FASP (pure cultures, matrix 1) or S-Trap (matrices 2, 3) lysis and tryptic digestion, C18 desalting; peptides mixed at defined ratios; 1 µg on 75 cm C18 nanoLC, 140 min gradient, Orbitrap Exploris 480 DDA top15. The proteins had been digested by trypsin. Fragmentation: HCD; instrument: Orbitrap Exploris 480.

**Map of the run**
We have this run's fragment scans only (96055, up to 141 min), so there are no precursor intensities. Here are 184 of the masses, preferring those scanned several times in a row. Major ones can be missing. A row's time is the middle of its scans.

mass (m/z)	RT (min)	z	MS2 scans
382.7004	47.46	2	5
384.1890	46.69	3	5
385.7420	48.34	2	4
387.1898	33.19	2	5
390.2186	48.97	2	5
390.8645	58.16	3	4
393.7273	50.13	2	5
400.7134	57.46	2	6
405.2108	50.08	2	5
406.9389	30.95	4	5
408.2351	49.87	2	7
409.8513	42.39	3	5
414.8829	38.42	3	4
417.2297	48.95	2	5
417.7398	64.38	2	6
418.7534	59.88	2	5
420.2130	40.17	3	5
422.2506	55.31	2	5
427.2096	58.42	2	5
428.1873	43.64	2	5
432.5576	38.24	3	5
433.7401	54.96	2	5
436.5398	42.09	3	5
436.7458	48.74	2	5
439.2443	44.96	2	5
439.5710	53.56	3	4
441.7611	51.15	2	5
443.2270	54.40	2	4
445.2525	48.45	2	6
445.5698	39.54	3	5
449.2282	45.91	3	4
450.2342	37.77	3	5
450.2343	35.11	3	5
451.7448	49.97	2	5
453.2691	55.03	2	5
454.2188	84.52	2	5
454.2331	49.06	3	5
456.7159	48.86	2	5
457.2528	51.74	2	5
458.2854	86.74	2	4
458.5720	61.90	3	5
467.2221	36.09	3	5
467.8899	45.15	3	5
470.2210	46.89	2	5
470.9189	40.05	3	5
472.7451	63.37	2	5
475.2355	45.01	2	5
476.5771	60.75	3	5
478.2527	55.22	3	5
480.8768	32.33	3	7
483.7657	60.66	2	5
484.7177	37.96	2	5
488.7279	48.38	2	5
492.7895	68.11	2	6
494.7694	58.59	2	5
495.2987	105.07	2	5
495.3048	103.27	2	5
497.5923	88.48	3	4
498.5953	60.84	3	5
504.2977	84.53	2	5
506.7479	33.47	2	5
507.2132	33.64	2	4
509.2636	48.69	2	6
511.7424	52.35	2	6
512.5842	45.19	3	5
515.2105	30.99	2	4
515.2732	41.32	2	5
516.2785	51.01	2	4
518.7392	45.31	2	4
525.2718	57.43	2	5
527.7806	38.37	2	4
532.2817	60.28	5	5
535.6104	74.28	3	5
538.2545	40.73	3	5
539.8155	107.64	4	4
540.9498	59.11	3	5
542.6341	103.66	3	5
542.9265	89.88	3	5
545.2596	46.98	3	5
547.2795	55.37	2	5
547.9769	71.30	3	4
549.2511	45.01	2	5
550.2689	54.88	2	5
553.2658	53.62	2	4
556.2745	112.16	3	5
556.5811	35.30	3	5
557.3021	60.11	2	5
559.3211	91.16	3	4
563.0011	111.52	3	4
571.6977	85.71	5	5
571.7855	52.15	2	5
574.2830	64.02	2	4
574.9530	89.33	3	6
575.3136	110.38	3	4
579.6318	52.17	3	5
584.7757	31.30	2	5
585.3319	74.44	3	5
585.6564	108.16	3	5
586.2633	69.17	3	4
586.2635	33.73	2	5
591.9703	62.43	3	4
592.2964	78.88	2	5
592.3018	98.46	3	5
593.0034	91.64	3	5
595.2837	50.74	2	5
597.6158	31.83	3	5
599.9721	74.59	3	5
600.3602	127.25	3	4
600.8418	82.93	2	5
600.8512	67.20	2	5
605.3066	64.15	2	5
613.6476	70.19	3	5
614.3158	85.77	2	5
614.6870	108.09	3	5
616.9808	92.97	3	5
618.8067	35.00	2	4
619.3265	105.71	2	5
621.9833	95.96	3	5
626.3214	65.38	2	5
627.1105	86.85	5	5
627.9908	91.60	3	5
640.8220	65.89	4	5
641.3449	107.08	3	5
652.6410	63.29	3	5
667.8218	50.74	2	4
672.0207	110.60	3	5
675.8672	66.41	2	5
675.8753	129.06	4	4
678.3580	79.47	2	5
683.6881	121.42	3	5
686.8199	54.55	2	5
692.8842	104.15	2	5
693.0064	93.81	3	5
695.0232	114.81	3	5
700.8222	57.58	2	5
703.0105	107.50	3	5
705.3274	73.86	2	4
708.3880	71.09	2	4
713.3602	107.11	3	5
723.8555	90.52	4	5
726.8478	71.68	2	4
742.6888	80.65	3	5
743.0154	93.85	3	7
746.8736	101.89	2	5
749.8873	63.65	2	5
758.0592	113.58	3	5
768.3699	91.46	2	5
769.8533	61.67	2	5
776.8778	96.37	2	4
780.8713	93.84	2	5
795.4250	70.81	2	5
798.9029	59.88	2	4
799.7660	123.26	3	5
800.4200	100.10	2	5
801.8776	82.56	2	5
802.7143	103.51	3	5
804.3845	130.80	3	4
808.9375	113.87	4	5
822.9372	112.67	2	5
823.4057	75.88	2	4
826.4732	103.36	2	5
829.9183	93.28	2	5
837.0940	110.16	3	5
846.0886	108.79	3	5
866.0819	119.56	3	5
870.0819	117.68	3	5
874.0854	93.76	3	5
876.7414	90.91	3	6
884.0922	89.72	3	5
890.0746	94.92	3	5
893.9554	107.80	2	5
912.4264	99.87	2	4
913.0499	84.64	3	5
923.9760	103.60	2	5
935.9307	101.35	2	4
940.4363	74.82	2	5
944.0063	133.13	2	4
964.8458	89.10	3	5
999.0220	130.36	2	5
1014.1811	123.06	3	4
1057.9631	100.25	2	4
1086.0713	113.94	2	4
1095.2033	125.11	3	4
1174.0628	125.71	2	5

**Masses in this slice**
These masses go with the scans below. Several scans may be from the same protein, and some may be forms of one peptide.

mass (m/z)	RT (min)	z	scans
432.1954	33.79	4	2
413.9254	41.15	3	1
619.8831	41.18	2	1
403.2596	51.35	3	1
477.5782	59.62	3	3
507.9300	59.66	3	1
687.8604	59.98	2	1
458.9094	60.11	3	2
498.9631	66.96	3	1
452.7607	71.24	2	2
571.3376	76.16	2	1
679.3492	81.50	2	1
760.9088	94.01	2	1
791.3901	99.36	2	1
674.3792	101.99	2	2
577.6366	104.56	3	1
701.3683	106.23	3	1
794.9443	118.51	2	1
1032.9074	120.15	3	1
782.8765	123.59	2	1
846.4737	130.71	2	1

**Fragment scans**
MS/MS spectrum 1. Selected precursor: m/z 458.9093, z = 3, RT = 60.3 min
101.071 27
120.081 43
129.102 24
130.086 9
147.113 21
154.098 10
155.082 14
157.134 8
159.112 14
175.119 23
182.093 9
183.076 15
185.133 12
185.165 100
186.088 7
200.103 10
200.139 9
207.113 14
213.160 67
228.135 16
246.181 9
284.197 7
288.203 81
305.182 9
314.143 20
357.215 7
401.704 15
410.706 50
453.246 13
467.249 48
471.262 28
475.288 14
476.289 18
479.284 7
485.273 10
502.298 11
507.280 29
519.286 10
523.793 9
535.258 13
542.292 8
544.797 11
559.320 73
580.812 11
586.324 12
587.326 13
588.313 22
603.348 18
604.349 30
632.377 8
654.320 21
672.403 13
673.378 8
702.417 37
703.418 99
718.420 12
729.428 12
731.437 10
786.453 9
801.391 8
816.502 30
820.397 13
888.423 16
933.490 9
Shortlist:
* QASFGVRPEDLR | 90%
Ion assignments: 101.071 (a1), 120.081 (imm(F)), 175.119 (y1), 182.093 (b2-H2O), 183.076 (b2-NH3), 200.103 (b2), 288.203 (y2), 471.262 (y8^2), 535.258 (b10-H2O^2), 544.797 (y9^2), 588.313 (y10^2)
Probable co-eluting peptide: RVNHPSEILNIGQQVK (4+), giving 147.113 (y1), 246.181 (y2), 502.298 (y4), 507.280 (b4), 559.320 (y5), 672.403 (y6), 786.453 (y7), 933.490 (b8)

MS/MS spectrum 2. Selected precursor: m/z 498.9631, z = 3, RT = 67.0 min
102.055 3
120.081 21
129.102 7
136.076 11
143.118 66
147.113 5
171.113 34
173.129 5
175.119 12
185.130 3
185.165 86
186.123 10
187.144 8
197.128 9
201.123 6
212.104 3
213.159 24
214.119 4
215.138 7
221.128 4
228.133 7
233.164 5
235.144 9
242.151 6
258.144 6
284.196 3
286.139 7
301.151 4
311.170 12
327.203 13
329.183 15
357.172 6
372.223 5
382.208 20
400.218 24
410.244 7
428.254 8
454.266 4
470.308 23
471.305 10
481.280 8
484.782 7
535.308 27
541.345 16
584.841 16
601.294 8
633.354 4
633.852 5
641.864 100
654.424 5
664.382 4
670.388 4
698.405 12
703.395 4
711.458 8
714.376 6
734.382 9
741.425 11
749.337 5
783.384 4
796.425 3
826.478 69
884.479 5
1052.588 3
Shortlist:
* VINVTARPEVLAGR | 99%
Ion assignments: 102.055 (imm(E)), 175.119 (y1), 185.165 (a2), 213.159 (b2), 242.151 (internal LAG), 284.196 (internal VLA), 327.203 (b3), 484.782 (y9^2), 535.308 (y10^2), 584.841 (y11^2), 633.354 (y12-NH3^2), 633.852 (y12-NH3^2 isotope), 641.864 (y12^2), 698.405 (y13^2), 741.425 (y7), 1052.588 (y10-NH3)

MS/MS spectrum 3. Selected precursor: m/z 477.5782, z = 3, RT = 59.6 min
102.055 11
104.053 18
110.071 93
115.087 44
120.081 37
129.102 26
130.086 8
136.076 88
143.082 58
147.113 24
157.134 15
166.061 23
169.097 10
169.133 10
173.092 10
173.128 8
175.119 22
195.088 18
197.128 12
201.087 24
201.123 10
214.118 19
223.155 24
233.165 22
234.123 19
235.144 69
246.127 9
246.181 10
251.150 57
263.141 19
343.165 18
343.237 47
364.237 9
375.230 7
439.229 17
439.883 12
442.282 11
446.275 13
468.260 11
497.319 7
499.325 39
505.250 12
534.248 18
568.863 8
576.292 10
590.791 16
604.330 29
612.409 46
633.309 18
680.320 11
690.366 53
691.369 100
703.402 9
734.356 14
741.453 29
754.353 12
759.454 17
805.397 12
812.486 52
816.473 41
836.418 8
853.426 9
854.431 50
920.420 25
Shortlist:
* LHLFDATGHTYR | 99%
Ion assignments: 110.071 (imm(H)), 120.081 (imm(F)), 136.076 (imm(Y)), 175.119 (y1), 223.155 (a2), 251.150 (b2), 364.237 (b3), 439.229 (y3), 439.883 (y11^3), 534.248 (y9^2), 576.292 (y4), 590.791 (y10^2), 633.309 (y5), 734.356 (y6), 805.397 (y7), 920.420 (y8)
Probable co-eluting peptide: AAAEIGVPVK (2+), giving 143.082 (b2), 147.113 (y1), 214.118 (b3), 246.181 (y2), 499.325 (y5), 612.409 (y6), 741.453 (y7), 812.486 (y8)

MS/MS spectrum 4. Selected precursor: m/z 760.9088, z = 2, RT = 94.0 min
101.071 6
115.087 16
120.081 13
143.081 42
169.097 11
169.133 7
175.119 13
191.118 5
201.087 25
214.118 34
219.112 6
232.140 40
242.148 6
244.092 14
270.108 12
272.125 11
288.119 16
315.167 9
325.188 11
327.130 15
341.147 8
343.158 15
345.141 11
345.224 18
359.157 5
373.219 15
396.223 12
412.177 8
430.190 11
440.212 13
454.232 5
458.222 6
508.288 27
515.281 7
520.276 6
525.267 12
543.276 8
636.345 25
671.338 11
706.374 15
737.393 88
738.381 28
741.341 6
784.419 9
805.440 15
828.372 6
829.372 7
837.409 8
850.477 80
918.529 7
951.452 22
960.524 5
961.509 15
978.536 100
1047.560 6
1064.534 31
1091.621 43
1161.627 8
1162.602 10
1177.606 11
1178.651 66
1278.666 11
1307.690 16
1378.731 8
Shortlist:
* AAAESLQLTQYLGR | 99%
Ion assignments: 101.071 (imm(Q)), 115.087 (a2), 143.081 (b2), 175.119 (y1), 201.087 (internal AE), 214.118 (b3), 232.140 (y2), 242.148 (internal LQ), 270.108 (internal AES-H2O), 272.125 (internal AAE), 288.119 (internal AES), 315.167 (a4), 343.158 (b4), 345.224 (y3), 359.157 (internal AAES), 430.190 (b5), 458.222 (internal ESLQ), 508.288 (y4), 515.281 (a6), 525.267 (b6-H2O), 543.276 (b6), 636.345 (y5), 671.338 (b7), 737.393 (y6), 784.419 (b8), 850.477 (y7), 960.524 (y8-H2O), 961.509 (y8-NH3), 978.536 (y8), 1091.621 (y9), 1161.627 (y10-NH3), 1178.651 (y10), 1307.690 (y11), 1378.731 (y12)

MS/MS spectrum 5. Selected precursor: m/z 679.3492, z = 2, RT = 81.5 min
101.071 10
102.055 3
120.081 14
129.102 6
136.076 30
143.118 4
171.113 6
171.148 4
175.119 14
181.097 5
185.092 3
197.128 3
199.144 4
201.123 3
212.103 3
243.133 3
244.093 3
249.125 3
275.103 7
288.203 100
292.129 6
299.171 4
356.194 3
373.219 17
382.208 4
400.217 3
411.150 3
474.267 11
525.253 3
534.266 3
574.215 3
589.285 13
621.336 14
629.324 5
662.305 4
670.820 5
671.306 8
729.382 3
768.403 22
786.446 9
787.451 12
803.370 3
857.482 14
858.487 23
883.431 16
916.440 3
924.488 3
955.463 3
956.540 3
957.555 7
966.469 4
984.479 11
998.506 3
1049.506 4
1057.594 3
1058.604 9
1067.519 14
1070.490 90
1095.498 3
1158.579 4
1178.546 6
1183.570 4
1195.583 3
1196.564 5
Shortlist:
* [-17.0265]-QASFGVRPEDLR | 90%
Ion assignments: 101.071 (imm(Q)), 102.055 (imm(E)), 120.081 (imm(F)), 175.119 (y1), 288.203 (y2), 292.129 (internal SFG), 629.324 (y5), 768.403 (y6-NH3), 924.488 (y8-NH3), 955.463 (b9), 1070.490 (b10), 1183.570 (b11)
Probable co-eluting peptide: VAQTVAGLDVNIR (2+), giving 171.113 (b2), 299.171 (b3), 400.217 (b4), 786.446 (y7), 857.482 (y8), 1057.594 (y10)

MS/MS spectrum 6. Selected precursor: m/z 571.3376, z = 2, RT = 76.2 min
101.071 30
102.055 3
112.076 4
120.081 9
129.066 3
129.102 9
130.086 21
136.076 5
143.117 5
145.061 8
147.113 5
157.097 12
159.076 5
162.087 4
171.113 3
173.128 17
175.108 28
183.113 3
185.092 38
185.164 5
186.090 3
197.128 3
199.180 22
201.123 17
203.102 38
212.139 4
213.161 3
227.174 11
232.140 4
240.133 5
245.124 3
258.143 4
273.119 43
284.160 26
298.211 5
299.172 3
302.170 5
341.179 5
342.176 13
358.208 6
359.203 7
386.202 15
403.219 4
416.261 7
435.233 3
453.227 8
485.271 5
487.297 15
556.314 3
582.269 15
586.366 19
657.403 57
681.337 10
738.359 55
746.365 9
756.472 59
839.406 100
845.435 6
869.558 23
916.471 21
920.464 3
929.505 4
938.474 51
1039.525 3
Shortlist:
* SGQIVAVAALGR | 99%
Ion assignments: 101.071 (imm(Q)), 145.061 (b2), 232.140 (y2), 245.124 (a3), 273.119 (b3), 299.172 (internal GQI), 358.208 (a4), 386.202 (b4), 416.261 (y4), 485.271 (b5), 487.297 (y5), 556.314 (b6), 586.366 (y6), 657.403 (y7), 756.472 (y8), 869.558 (y9)
Probable co-eluting peptide: LIAVDAINDAK (2+), giving 147.113 (y1), 227.174 (b2), 298.211 (b3), 746.365 (y7), 845.435 (y8), 916.471 (y9)

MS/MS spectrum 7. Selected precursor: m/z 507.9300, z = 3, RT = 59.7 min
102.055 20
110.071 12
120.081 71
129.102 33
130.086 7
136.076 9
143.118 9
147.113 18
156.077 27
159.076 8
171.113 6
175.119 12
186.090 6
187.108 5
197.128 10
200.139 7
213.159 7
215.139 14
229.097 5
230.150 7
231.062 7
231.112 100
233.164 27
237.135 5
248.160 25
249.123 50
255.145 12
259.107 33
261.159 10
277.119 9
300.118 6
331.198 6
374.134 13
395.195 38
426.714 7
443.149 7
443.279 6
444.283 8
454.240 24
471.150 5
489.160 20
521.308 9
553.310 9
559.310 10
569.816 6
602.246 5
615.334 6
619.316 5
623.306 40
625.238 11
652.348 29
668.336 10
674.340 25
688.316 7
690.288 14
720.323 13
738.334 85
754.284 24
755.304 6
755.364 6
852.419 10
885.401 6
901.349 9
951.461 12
Shortlist:
* ELAKPMPSDVAQVH | 99%
Ion assignments: 102.055 (a1), 110.071 (imm(H)), 156.077 (y1), 215.139 (a2), 237.135 (y2-H2O), 255.145 (y2), 261.159 (b5-H2O^2), 300.118 (internal PSD), 426.714 (y8^2), 454.240 (y4), 521.308 (b5-H2O), 553.310 (y5), 652.348 (b6-H2O), 668.336 (y6), 738.334 (y7-NH3), 755.364 (y7), 852.419 (y8), 951.461 (b9-H2O)

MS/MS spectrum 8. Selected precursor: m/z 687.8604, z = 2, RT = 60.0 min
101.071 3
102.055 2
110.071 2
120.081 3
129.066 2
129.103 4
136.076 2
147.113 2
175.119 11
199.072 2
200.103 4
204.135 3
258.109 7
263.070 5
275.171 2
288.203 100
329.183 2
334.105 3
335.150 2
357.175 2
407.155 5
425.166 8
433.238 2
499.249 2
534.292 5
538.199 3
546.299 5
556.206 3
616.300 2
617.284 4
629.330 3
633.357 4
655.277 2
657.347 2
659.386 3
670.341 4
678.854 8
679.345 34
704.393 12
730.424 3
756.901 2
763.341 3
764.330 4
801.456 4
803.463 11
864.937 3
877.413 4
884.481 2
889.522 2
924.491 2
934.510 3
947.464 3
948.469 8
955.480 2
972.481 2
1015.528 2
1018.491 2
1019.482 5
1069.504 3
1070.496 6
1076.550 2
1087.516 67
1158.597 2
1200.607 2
Same neutral mass as scan 1, in a different charge state and at about the same time. Recurring here: that scan's b2, y1 and y2.
Shortlist:
* QASFGVRPEDLR | 98%
Ion assignments: 101.071 (a1), 102.055 (imm(E)), 120.081 (imm(F)), 175.119 (y1), 200.103 (b2), 288.203 (y2), 629.330 (y5), 678.854 (prec-H2O^2), 679.345 (prec-NH3^2), 884.481 (y7), 924.491 (y8-NH3), 955.480 (b9-NH3), 972.481 (b9), 1069.504 (b10-H2O), 1070.496 (b10-NH3), 1087.516 (b10), 1158.597 (y10-NH3), 1200.607 (b11)
Probable co-eluting peptide: QPDTMVAVTGTAGK (2+), giving 147.113 (y1), 204.135 (y2), 275.171 (y3), 433.238 (y5), 534.292 (y6), 633.357 (y7), 704.393 (y8), 803.463 (y9)

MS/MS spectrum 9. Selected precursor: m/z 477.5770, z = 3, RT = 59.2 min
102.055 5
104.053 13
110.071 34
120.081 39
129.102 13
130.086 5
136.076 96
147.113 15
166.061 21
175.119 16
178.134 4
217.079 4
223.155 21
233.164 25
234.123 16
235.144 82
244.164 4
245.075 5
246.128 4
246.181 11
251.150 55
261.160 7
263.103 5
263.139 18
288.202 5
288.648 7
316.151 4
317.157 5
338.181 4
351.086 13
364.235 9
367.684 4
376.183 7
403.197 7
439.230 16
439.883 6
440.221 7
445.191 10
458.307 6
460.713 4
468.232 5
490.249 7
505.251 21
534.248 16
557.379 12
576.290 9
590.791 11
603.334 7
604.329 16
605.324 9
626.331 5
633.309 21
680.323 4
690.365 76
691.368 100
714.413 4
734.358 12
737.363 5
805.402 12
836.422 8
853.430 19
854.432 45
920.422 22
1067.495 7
Same precursor as scan 3 and at about the same time. The peaks in common include scan 3's y4, y5, y6, y7, y8, y9^2, y10^2 and y11^3.
Shortlist:
* LHLFDATGHTYR | 99%
Ion assignments: 110.071 (imm(H)), 120.081 (imm(F)), 136.076 (imm(Y)), 175.119 (y1), 223.155 (a2), 251.150 (b2), 288.648 (y4^2), 317.157 (y5^2), 338.181 (y2), 364.235 (b3), 367.684 (y6^2), 403.197 (y7^2), 439.230 (y3), 439.883 (y11^3), 440.221 (y11^3 isotope), 460.713 (y8^2), 534.248 (y9^2), 576.290 (y4), 590.791 (y10^2), 626.331 (b5), 633.309 (y5), 734.358 (y6), 805.402 (y7), 920.422 (y8), 1067.495 (y9)
Probable co-eluting peptide: VYSLDEVK (2+), giving 147.113 (y1), 246.181 (y2), 263.139 (b2), 490.249 (y4), 603.334 (y5), 690.365 (y6), 853.430 (y7)

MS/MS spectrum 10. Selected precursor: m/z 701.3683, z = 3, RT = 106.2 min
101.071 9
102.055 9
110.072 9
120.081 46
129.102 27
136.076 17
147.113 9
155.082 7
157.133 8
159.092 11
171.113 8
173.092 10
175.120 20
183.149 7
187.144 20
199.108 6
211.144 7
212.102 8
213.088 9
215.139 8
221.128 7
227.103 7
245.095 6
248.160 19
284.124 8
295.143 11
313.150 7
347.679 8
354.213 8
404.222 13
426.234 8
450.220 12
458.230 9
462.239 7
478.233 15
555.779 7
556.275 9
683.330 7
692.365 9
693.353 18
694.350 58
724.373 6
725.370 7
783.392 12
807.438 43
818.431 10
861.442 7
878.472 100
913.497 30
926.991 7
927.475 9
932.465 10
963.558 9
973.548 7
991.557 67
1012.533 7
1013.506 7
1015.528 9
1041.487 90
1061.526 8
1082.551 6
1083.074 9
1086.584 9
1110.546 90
Shortlist: no peptide assigned

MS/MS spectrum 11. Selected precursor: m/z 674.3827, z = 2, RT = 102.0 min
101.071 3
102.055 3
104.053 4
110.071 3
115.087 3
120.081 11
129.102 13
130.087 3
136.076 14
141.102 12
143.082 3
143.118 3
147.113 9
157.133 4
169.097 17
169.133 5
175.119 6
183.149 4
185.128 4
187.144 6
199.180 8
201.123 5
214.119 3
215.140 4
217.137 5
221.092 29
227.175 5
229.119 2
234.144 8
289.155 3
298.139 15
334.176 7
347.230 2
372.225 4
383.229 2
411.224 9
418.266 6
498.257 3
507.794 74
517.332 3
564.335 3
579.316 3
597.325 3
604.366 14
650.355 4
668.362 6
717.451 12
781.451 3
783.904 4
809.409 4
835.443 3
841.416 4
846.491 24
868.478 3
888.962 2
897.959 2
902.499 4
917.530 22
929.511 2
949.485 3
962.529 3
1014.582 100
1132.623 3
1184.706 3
Shortlist:
* YGIPAEISVALSK | 99%
Ion assignments: 102.055 (imm(E)), 129.102 (y1-H2O), 130.087 (y1-NH3), 136.076 (imm(Y)), 141.102 (internal PA-CO), 147.113 (y1), 157.133 (internal AL-CO), 169.097 (internal PA), 185.128 (internal AL), 201.123 (internal IS), 221.092 (b2), 234.144 (y2), 298.139 (internal PAE), 334.176 (b3), 347.230 (y3), 411.224 (internal IPAE), 418.266 (y4), 498.257 (internal PAEIS), 507.794 (y10^2), 517.332 (y5), 564.335 (y11^2), 597.325 (internal PAEISV), 604.366 (y6), 717.451 (y7), 846.491 (y8), 917.530 (y9), 1014.582 (y10)

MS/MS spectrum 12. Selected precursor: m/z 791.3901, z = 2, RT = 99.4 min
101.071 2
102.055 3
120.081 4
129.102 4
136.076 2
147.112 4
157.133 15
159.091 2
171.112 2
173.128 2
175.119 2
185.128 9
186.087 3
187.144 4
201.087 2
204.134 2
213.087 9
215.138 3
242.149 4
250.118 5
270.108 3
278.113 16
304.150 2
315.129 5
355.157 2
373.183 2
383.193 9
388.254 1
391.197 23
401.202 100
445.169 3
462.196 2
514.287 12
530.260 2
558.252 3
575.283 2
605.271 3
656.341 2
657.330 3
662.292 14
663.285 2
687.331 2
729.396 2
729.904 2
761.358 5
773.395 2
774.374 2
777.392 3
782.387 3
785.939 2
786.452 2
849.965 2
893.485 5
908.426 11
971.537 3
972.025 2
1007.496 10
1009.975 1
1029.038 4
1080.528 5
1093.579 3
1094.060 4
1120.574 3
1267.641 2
Shortlist:
* QGEFIVFVGPSGC[+57.0215]GK | 99%
Ion assignments: 101.071 (a1), 102.055 (imm(E)), 120.081 (imm(F)), 129.102 (y1-H2O), 147.112 (y1), 186.087 (b2), 204.134 (y2), 315.129 (b3), 445.169 (b4-NH3), 462.196 (b4), 558.252 (b5-NH3), 575.283 (b5), 605.271 (y6), 656.341 (b6-H2O), 657.330 (b6-NH3), 662.292 (y7), 761.358 (y8), 782.387 (prec-H2O^2), 908.426 (y9), 1007.496 (y10), 1120.574 (y11), 1267.641 (y12)

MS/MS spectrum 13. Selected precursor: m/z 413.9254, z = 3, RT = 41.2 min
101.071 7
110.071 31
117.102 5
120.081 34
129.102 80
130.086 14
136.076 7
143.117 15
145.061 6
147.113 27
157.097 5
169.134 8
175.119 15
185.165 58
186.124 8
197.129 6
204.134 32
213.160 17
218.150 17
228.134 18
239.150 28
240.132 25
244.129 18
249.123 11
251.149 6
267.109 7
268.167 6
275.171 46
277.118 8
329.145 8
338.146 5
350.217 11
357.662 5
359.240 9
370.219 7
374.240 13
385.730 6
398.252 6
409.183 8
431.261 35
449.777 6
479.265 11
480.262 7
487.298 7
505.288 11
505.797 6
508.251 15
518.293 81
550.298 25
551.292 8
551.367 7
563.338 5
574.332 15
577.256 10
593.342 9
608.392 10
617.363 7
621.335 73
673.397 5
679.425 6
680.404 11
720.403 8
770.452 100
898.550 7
Shortlist:
* IVQKPVSQAIR isolated at M+1 | 99%
Ion assignments: 101.071 (imm(Q)), 175.119 (y1), 185.165 (a2), 213.160 (b2), 275.171 (b5-NH3^2), 359.240 (y3), 385.730 (y7^2), 449.777 (y8^2), 487.298 (y4), 505.288 (y9-NH3^2), 563.338 (y10^2), 574.332 (y5), 673.397 (y6), 770.452 (y7), 898.550 (y8)

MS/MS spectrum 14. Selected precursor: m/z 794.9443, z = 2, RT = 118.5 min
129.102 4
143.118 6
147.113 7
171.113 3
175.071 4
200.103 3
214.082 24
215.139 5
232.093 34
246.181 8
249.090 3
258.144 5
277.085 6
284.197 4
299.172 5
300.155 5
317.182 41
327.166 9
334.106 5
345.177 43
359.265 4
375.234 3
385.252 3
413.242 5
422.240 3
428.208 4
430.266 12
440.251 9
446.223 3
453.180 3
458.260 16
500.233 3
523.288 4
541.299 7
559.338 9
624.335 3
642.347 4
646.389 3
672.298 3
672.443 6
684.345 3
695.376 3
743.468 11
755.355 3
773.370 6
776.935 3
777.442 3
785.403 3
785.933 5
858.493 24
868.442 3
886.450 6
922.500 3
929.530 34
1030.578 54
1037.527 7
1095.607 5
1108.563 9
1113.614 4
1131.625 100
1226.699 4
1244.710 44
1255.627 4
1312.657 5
Shortlist:
* SSGLLTTADALEAIVK | 99%
Ion assignments: 129.102 (y1-H2O), 143.118 (internal GL-CO), 147.113 (y1), 171.113 (internal GL), 175.071 (b2), 214.082 (b3-H2O), 215.139 (internal LT), 232.093 (b3), 246.181 (y2), 258.144 (internal SGL), 284.197 (internal GLL), 300.155 (internal DAL), 317.182 (a4), 327.166 (b4-H2O), 345.177 (b4), 359.265 (y3), 413.242 (internal EAIV), 430.266 (a5), 440.251 (b5-H2O), 458.260 (b5), 541.299 (b6-H2O), 642.347 (b7-H2O), 743.468 (y7), 785.933 (prec-H2O^2), 858.493 (y8), 929.530 (y9), 1030.578 (y10), 1113.614 (y11-H2O), 1131.625 (y11), 1226.699 (y12-H2O), 1244.710 (y12)
Probable co-eluting peptide: M[+15.9949]EGFADEFSAILSR (2+), giving 277.085 (b2), 334.106 (b3), 375.234 (y3), 646.389 (y6), 922.500 (y8), 1037.527 (y9), 1108.563 (y10), 1255.627 (y11), 1312.657 (y12)

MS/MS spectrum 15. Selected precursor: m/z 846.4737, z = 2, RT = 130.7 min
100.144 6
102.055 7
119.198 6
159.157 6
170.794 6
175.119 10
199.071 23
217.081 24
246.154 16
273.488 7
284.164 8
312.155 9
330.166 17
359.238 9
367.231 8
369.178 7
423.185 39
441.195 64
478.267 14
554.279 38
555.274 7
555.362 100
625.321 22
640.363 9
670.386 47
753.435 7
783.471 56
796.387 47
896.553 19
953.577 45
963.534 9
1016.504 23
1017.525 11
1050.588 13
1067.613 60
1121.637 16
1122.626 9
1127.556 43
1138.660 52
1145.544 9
Shortlist:
* [-17.0265]-QISELANGLIDPVLAR | 99%
Ion assignments: 102.055 (imm(E)), 175.119 (y1), 199.071 (internal SE-H2O), 217.081 (internal SE), 246.154 (y2), 284.164 (a3), 312.155 (b3), 330.166 (internal ISE), 359.238 (y3), 423.185 (b4-H2O), 441.195 (b4), 554.279 (b5), 555.362 (y5), 625.321 (b6), 670.386 (y6), 783.471 (y7), 796.387 (b8), 896.553 (y8), 953.577 (y9), 1050.588 (y10-NH3), 1067.613 (y10), 1121.637 (y11-NH3), 1138.660 (y11)

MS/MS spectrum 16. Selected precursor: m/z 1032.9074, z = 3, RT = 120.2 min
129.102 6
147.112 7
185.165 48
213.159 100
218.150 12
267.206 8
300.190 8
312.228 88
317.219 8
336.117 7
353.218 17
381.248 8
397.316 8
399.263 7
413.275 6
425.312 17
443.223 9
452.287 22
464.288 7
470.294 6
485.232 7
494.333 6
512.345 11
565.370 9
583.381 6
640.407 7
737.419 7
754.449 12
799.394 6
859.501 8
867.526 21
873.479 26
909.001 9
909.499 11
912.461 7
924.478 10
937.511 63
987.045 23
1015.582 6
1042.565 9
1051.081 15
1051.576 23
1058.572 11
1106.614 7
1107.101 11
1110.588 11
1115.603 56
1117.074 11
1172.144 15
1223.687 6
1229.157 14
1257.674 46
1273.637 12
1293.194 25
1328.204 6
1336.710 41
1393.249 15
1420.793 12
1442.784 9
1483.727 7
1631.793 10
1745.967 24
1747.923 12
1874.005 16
Shortlist:
* IVVLSAGNIEQVGAPLDLYERPANLFVAK | 99%
Ion assignments: 129.102 (y1-H2O), 147.112 (y1), 185.165 (a2), 213.159 (b2), 218.150 (y2), 300.190 (y3-NH3), 312.228 (b3), 317.219 (y3), 397.316 (a4), 399.263 (internal VVLS), 425.312 (b4), 464.288 (y4), 485.232 (internal NIEQ), 494.333 (b5-H2O), 512.345 (b5), 565.370 (b6-H2O), 583.381 (b6), 640.407 (b7), 737.419 (b8-NH3), 754.449 (b8), 859.501 (y8), 867.526 (b9), 873.479 (y15^2), 909.001 (y16^2), 909.499 (y16^2 isotope), 937.511 (y17^2), 987.045 (y18^2), 1042.565 (y19-NH3^2), 1051.081 (y19^2), 1051.576 (y19^2 isotope), 1106.614 (b11-H2O), 1107.101 (y20-NH3^2), 1110.588 (b21-H2O^2), 1115.603 (y20^2), 1172.144 (y21^2), 1223.687 (b12), 1229.157 (y22^2), 1257.674 (y23^2), 1293.194 (y24^2), 1328.204 (y25-NH3^2), 1336.710 (y25^2), 1393.249 (y26^2), 1420.793 (y12), 1442.784 (y27^2), 1745.967 (y15), 1874.005 (y17)

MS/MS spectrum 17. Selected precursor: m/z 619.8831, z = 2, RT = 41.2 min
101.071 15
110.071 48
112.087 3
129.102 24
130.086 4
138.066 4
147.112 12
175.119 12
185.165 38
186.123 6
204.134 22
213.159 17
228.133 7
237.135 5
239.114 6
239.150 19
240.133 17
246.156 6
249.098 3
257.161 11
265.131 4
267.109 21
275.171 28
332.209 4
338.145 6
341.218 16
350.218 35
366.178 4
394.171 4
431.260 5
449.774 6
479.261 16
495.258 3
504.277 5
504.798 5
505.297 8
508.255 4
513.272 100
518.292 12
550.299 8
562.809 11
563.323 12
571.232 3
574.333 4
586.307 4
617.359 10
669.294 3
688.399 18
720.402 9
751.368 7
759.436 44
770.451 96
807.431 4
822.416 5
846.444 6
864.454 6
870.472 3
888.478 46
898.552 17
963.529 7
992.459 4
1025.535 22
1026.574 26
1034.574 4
Shortlist:
* IVQKPVSQAIR | 60%
Ion assignments: 101.071 (imm(Q)), 112.087 (imm(R-NH3)), 175.119 (y1), 185.165 (a2), 213.159 (b2), 275.171 (b5-NH3^2), 341.218 (b3), 449.774 (y8^2), 504.798 (y9-H2O^2), 505.297 (y9-NH3^2), 574.333 (y5), 770.451 (y7), 898.552 (y8)
Probable co-eluting peptide: IVHEAAVSGVAGK (2+), giving 147.112 (y1), 204.134 (y2), 350.218 (b3), 431.260 (y5), 479.261 (b4), 518.292 (y6), 550.299 (b5), 617.359 (y7), 688.399 (y8), 720.402 (b7), 759.436 (y9), 807.431 (b8), 864.454 (b9), 888.478 (y10), 963.529 (b10), 1025.535 (y11)

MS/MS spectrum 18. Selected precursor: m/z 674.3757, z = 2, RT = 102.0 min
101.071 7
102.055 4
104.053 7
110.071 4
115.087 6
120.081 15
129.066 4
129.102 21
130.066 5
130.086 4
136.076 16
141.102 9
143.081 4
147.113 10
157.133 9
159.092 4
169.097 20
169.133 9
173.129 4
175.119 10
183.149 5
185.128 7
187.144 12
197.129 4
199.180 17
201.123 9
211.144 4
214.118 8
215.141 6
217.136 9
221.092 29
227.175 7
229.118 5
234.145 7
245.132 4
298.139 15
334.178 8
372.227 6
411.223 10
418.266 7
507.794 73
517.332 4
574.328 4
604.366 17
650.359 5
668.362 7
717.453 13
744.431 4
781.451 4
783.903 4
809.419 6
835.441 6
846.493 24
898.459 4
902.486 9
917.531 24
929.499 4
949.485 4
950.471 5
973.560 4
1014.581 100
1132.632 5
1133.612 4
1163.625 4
Same precursor as scan 11 and at about the same time. Recurring here: scan 11's y4, y5, y6, y7, y8, y9, y10 and y10^2.
Shortlist:
* YGIPAEISVALSK | 99%
Ion assignments: 102.055 (imm(E)), 129.102 (y1-H2O), 130.086 (y1-NH3), 136.076 (imm(Y)), 141.102 (internal PA-CO), 147.113 (y1), 157.133 (internal AL-CO), 169.097 (internal PA), 173.129 (internal IS-CO), 183.149 (internal IP-CO), 185.128 (internal AL), 201.123 (internal IS), 211.144 (internal IP), 221.092 (b2), 234.145 (y2), 298.139 (internal PAE), 334.178 (b3), 411.223 (internal IPAE), 418.266 (y4), 507.794 (y10^2), 517.332 (y5), 604.366 (y6), 717.453 (y7), 846.493 (y8), 917.531 (y9), 1014.581 (y10)

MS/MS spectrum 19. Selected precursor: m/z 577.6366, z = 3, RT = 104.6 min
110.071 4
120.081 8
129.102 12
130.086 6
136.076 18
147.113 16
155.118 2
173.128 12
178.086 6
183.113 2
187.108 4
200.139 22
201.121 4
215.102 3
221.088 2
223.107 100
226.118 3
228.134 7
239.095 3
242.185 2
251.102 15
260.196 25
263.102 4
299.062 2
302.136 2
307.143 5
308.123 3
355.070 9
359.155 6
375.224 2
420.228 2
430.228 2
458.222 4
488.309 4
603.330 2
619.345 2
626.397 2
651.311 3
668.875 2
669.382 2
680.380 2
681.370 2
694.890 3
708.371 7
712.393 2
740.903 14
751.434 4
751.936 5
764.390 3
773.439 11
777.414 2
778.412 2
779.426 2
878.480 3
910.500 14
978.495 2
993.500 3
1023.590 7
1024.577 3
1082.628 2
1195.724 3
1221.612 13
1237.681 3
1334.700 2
Shortlist:
* SYGSVDVLHGIDLDIK | 99%
Ion assignments: 110.071 (imm(H)), 129.102 (y1-H2O), 130.086 (y1-NH3), 136.076 (imm(Y)), 147.113 (y1), 187.108 (internal SV), 215.102 (internal VD), 223.107 (a2), 242.185 (y2-H2O), 251.102 (b2), 260.196 (y2), 302.136 (internal SVD), 308.123 (b3), 359.155 (internal GSVD), 375.224 (y3), 488.309 (y4), 603.330 (y5), 619.345 (y11^2), 668.875 (y12^2), 669.382 (y12^2 isotope), 712.393 (y13^2), 740.903 (y14^2), 773.439 (y7), 910.500 (y8), 1023.590 (y9), 1237.681 (y11)

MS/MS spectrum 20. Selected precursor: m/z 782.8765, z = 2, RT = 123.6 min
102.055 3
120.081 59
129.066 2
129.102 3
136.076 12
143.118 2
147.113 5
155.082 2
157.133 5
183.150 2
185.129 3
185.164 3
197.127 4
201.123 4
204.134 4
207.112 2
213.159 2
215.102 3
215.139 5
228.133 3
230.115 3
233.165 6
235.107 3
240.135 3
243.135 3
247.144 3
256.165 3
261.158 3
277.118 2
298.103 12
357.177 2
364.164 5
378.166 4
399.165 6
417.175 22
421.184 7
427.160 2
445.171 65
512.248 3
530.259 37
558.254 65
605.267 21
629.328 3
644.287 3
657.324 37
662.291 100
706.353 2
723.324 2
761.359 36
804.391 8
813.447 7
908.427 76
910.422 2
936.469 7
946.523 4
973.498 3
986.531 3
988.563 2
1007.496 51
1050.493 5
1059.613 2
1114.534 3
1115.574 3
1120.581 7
Against scan 12, the neutral mass is about 17.03 Da lighter. Shared peaks include scan 12's y1, y2, y6, y7, y8, y9, y10 and y11. Moved by the same mass: scan 12's b3 to 298.103, b4 to 445.171, b5 to 558.254.
Shortlist:
* [-17.0265]-QGEFIVFVGPSGC[+57.0215]GK | 99%
Ion assignments: 102.055 (imm(E)), 120.081 (imm(F)), 129.102 (y1-H2O), 147.113 (y1), 155.082 (internal GP), 185.164 (internal IV-CO), 204.134 (y2), 213.159 (internal IV), 233.165 (internal FI-CO), 247.144 (internal VF), 261.158 (internal FI), 277.118 (internal EF), 298.103 (b3), 364.164 (y3), 417.175 (a4), 421.184 (y4), 427.160 (b4-H2O), 445.171 (b4), 530.259 (a5), 558.254 (b5), 605.267 (y6), 629.328 (a6), 644.287 (y7-H2O), 657.324 (b6), 662.291 (y7), 761.359 (y8), 804.391 (b7), 908.427 (y9), 1007.496 (y10), 1120.581 (y11)

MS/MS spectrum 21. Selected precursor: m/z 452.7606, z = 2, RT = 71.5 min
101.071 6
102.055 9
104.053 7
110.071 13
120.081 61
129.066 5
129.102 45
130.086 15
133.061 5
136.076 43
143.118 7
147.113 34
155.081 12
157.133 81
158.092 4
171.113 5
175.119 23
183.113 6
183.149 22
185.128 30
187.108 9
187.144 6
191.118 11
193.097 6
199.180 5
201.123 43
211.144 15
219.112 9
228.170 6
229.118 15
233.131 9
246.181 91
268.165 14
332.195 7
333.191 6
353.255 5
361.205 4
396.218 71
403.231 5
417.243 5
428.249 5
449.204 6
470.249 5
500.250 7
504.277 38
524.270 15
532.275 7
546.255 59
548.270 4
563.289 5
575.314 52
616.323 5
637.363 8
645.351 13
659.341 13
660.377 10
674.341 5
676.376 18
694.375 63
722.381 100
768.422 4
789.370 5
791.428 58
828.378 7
Shortlist:
* LPGIYDVK | 99%
Ion assignments: 129.102 (y1-H2O), 130.086 (y1-NH3), 136.076 (imm(Y)), 147.113 (y1), 183.149 (a2), 211.144 (b2), 228.170 (y2-H2O), 246.181 (y2), 268.165 (b3), 361.205 (y3), 396.218 (y7^2), 449.204 (internal GIYD), 524.270 (y4), 546.255 (internal PGIYD), 659.341 (b6), 694.375 (y6), 791.428 (y7)
Probable co-eluting peptide: ALFASIER (2+), giving 175.119 (y1), 185.128 (b2), 332.195 (b3), 403.231 (b4), 417.243 (y3), 504.277 (y4), 575.314 (y5), 722.381 (y6)

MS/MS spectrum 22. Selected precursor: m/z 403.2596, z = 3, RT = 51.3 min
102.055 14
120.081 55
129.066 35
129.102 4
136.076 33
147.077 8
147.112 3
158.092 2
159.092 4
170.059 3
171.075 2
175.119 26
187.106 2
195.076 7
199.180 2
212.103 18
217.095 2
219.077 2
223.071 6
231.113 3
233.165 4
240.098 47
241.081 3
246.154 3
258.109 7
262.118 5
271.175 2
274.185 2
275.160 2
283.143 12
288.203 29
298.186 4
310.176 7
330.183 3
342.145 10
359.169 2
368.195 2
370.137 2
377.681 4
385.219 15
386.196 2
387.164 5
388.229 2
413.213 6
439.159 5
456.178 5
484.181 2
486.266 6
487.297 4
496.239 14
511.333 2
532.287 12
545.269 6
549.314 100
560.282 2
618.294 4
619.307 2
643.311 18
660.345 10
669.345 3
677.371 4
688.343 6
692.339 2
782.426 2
Shortlist: unidentified

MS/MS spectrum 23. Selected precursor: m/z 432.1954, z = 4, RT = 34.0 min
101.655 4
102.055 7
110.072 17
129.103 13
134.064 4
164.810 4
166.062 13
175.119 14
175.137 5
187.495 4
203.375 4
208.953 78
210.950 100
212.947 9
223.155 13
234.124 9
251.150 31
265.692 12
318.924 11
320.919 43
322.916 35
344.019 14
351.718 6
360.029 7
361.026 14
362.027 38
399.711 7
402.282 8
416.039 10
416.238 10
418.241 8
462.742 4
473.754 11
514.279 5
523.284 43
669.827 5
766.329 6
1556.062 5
Shortlist: no peptide assigned

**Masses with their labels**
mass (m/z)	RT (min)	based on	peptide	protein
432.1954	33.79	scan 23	unassigned	-
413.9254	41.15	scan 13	IVQKPVSQAIR isolated at M+1	DUF721 domain-containing protein (Q1MKC9)
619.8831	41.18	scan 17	IVQKPVSQAIR (uncertain)	DUF721 domain-containing protein (Q1MKC9), if the peptide is right
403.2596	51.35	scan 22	unassigned	-
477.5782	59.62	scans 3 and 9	LHLFDATGHTYR	aglK
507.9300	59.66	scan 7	ELAKPMPSDVAQVH	histidine kinase (Q1MGG7)
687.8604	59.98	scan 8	QASFGVRPEDLR	aglK
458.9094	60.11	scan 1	QASFGVRPEDLR	aglK
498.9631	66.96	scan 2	VINVTARPEVLAGR	phnN
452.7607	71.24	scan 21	LPGIYDVK	aglK
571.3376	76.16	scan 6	SGQIVAVAALGR	histidine kinase (Q1MGG7)
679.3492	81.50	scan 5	[-17.0265]-QASFGVRPEDLR	aglK
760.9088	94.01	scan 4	AAAESLQLTQYLGR	aglK
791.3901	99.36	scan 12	QGEFIVFVGPSGC[+57.0215]GK	aglK
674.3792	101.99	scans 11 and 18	YGIPAEISVALSK	phnN
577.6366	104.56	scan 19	SYGSVDVLHGIDLDIK	aglK
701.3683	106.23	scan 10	unassigned	-
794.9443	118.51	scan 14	SSGLLTTADALEAIVK	histidine kinase (Q1MGG7)
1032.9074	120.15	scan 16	IVVLSAGNIEQVGAPLDLYERPANLFVAK	aglK
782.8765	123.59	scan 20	[-17.0265]-QGEFIVFVGPSGC[+57.0215]GK	aglK
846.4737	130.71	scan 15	[-17.0265]-QISELANGLIDPVLAR	DUF721 domain-containing protein (Q1MKC9)

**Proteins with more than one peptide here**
- Scans 1, 3, 4, 5, 8, 9, 12, 16, 19, 20 and 21: 7 peptides of Alpha-glucoside transport ATP-binding protein (aglK, Q1MLB0, Rhizobium johnstonii). These scans cover residues 12-42, 116-129, 205-233, 278-289, 329-336 and 350-361 of its 362 residues.
- Scans 2, 11 and 18: 2 peptides of Ribose 1,5-bisphosphate phosphokinase PhnN (phnN, Q1MN00, Rhizobium johnstonii). These scans cover residues 91-103 and 128-141 of its 198 residues.
- Scans 6, 7 and 14: 3 peptides of histidine kinase (RL2463, Q1MGG7, Rhizobium johnstonii). These scans cover residues 93-104 and 145-174 of its 174 residues.
- Scans 13 and 15: 2 peptides of DUF721 domain-containing protein (RL1079, Q1MKC9, Rhizobium johnstonii). These scans cover residues 10-25 and 108-118 of its 165 residues. Scan 17 may belong here too.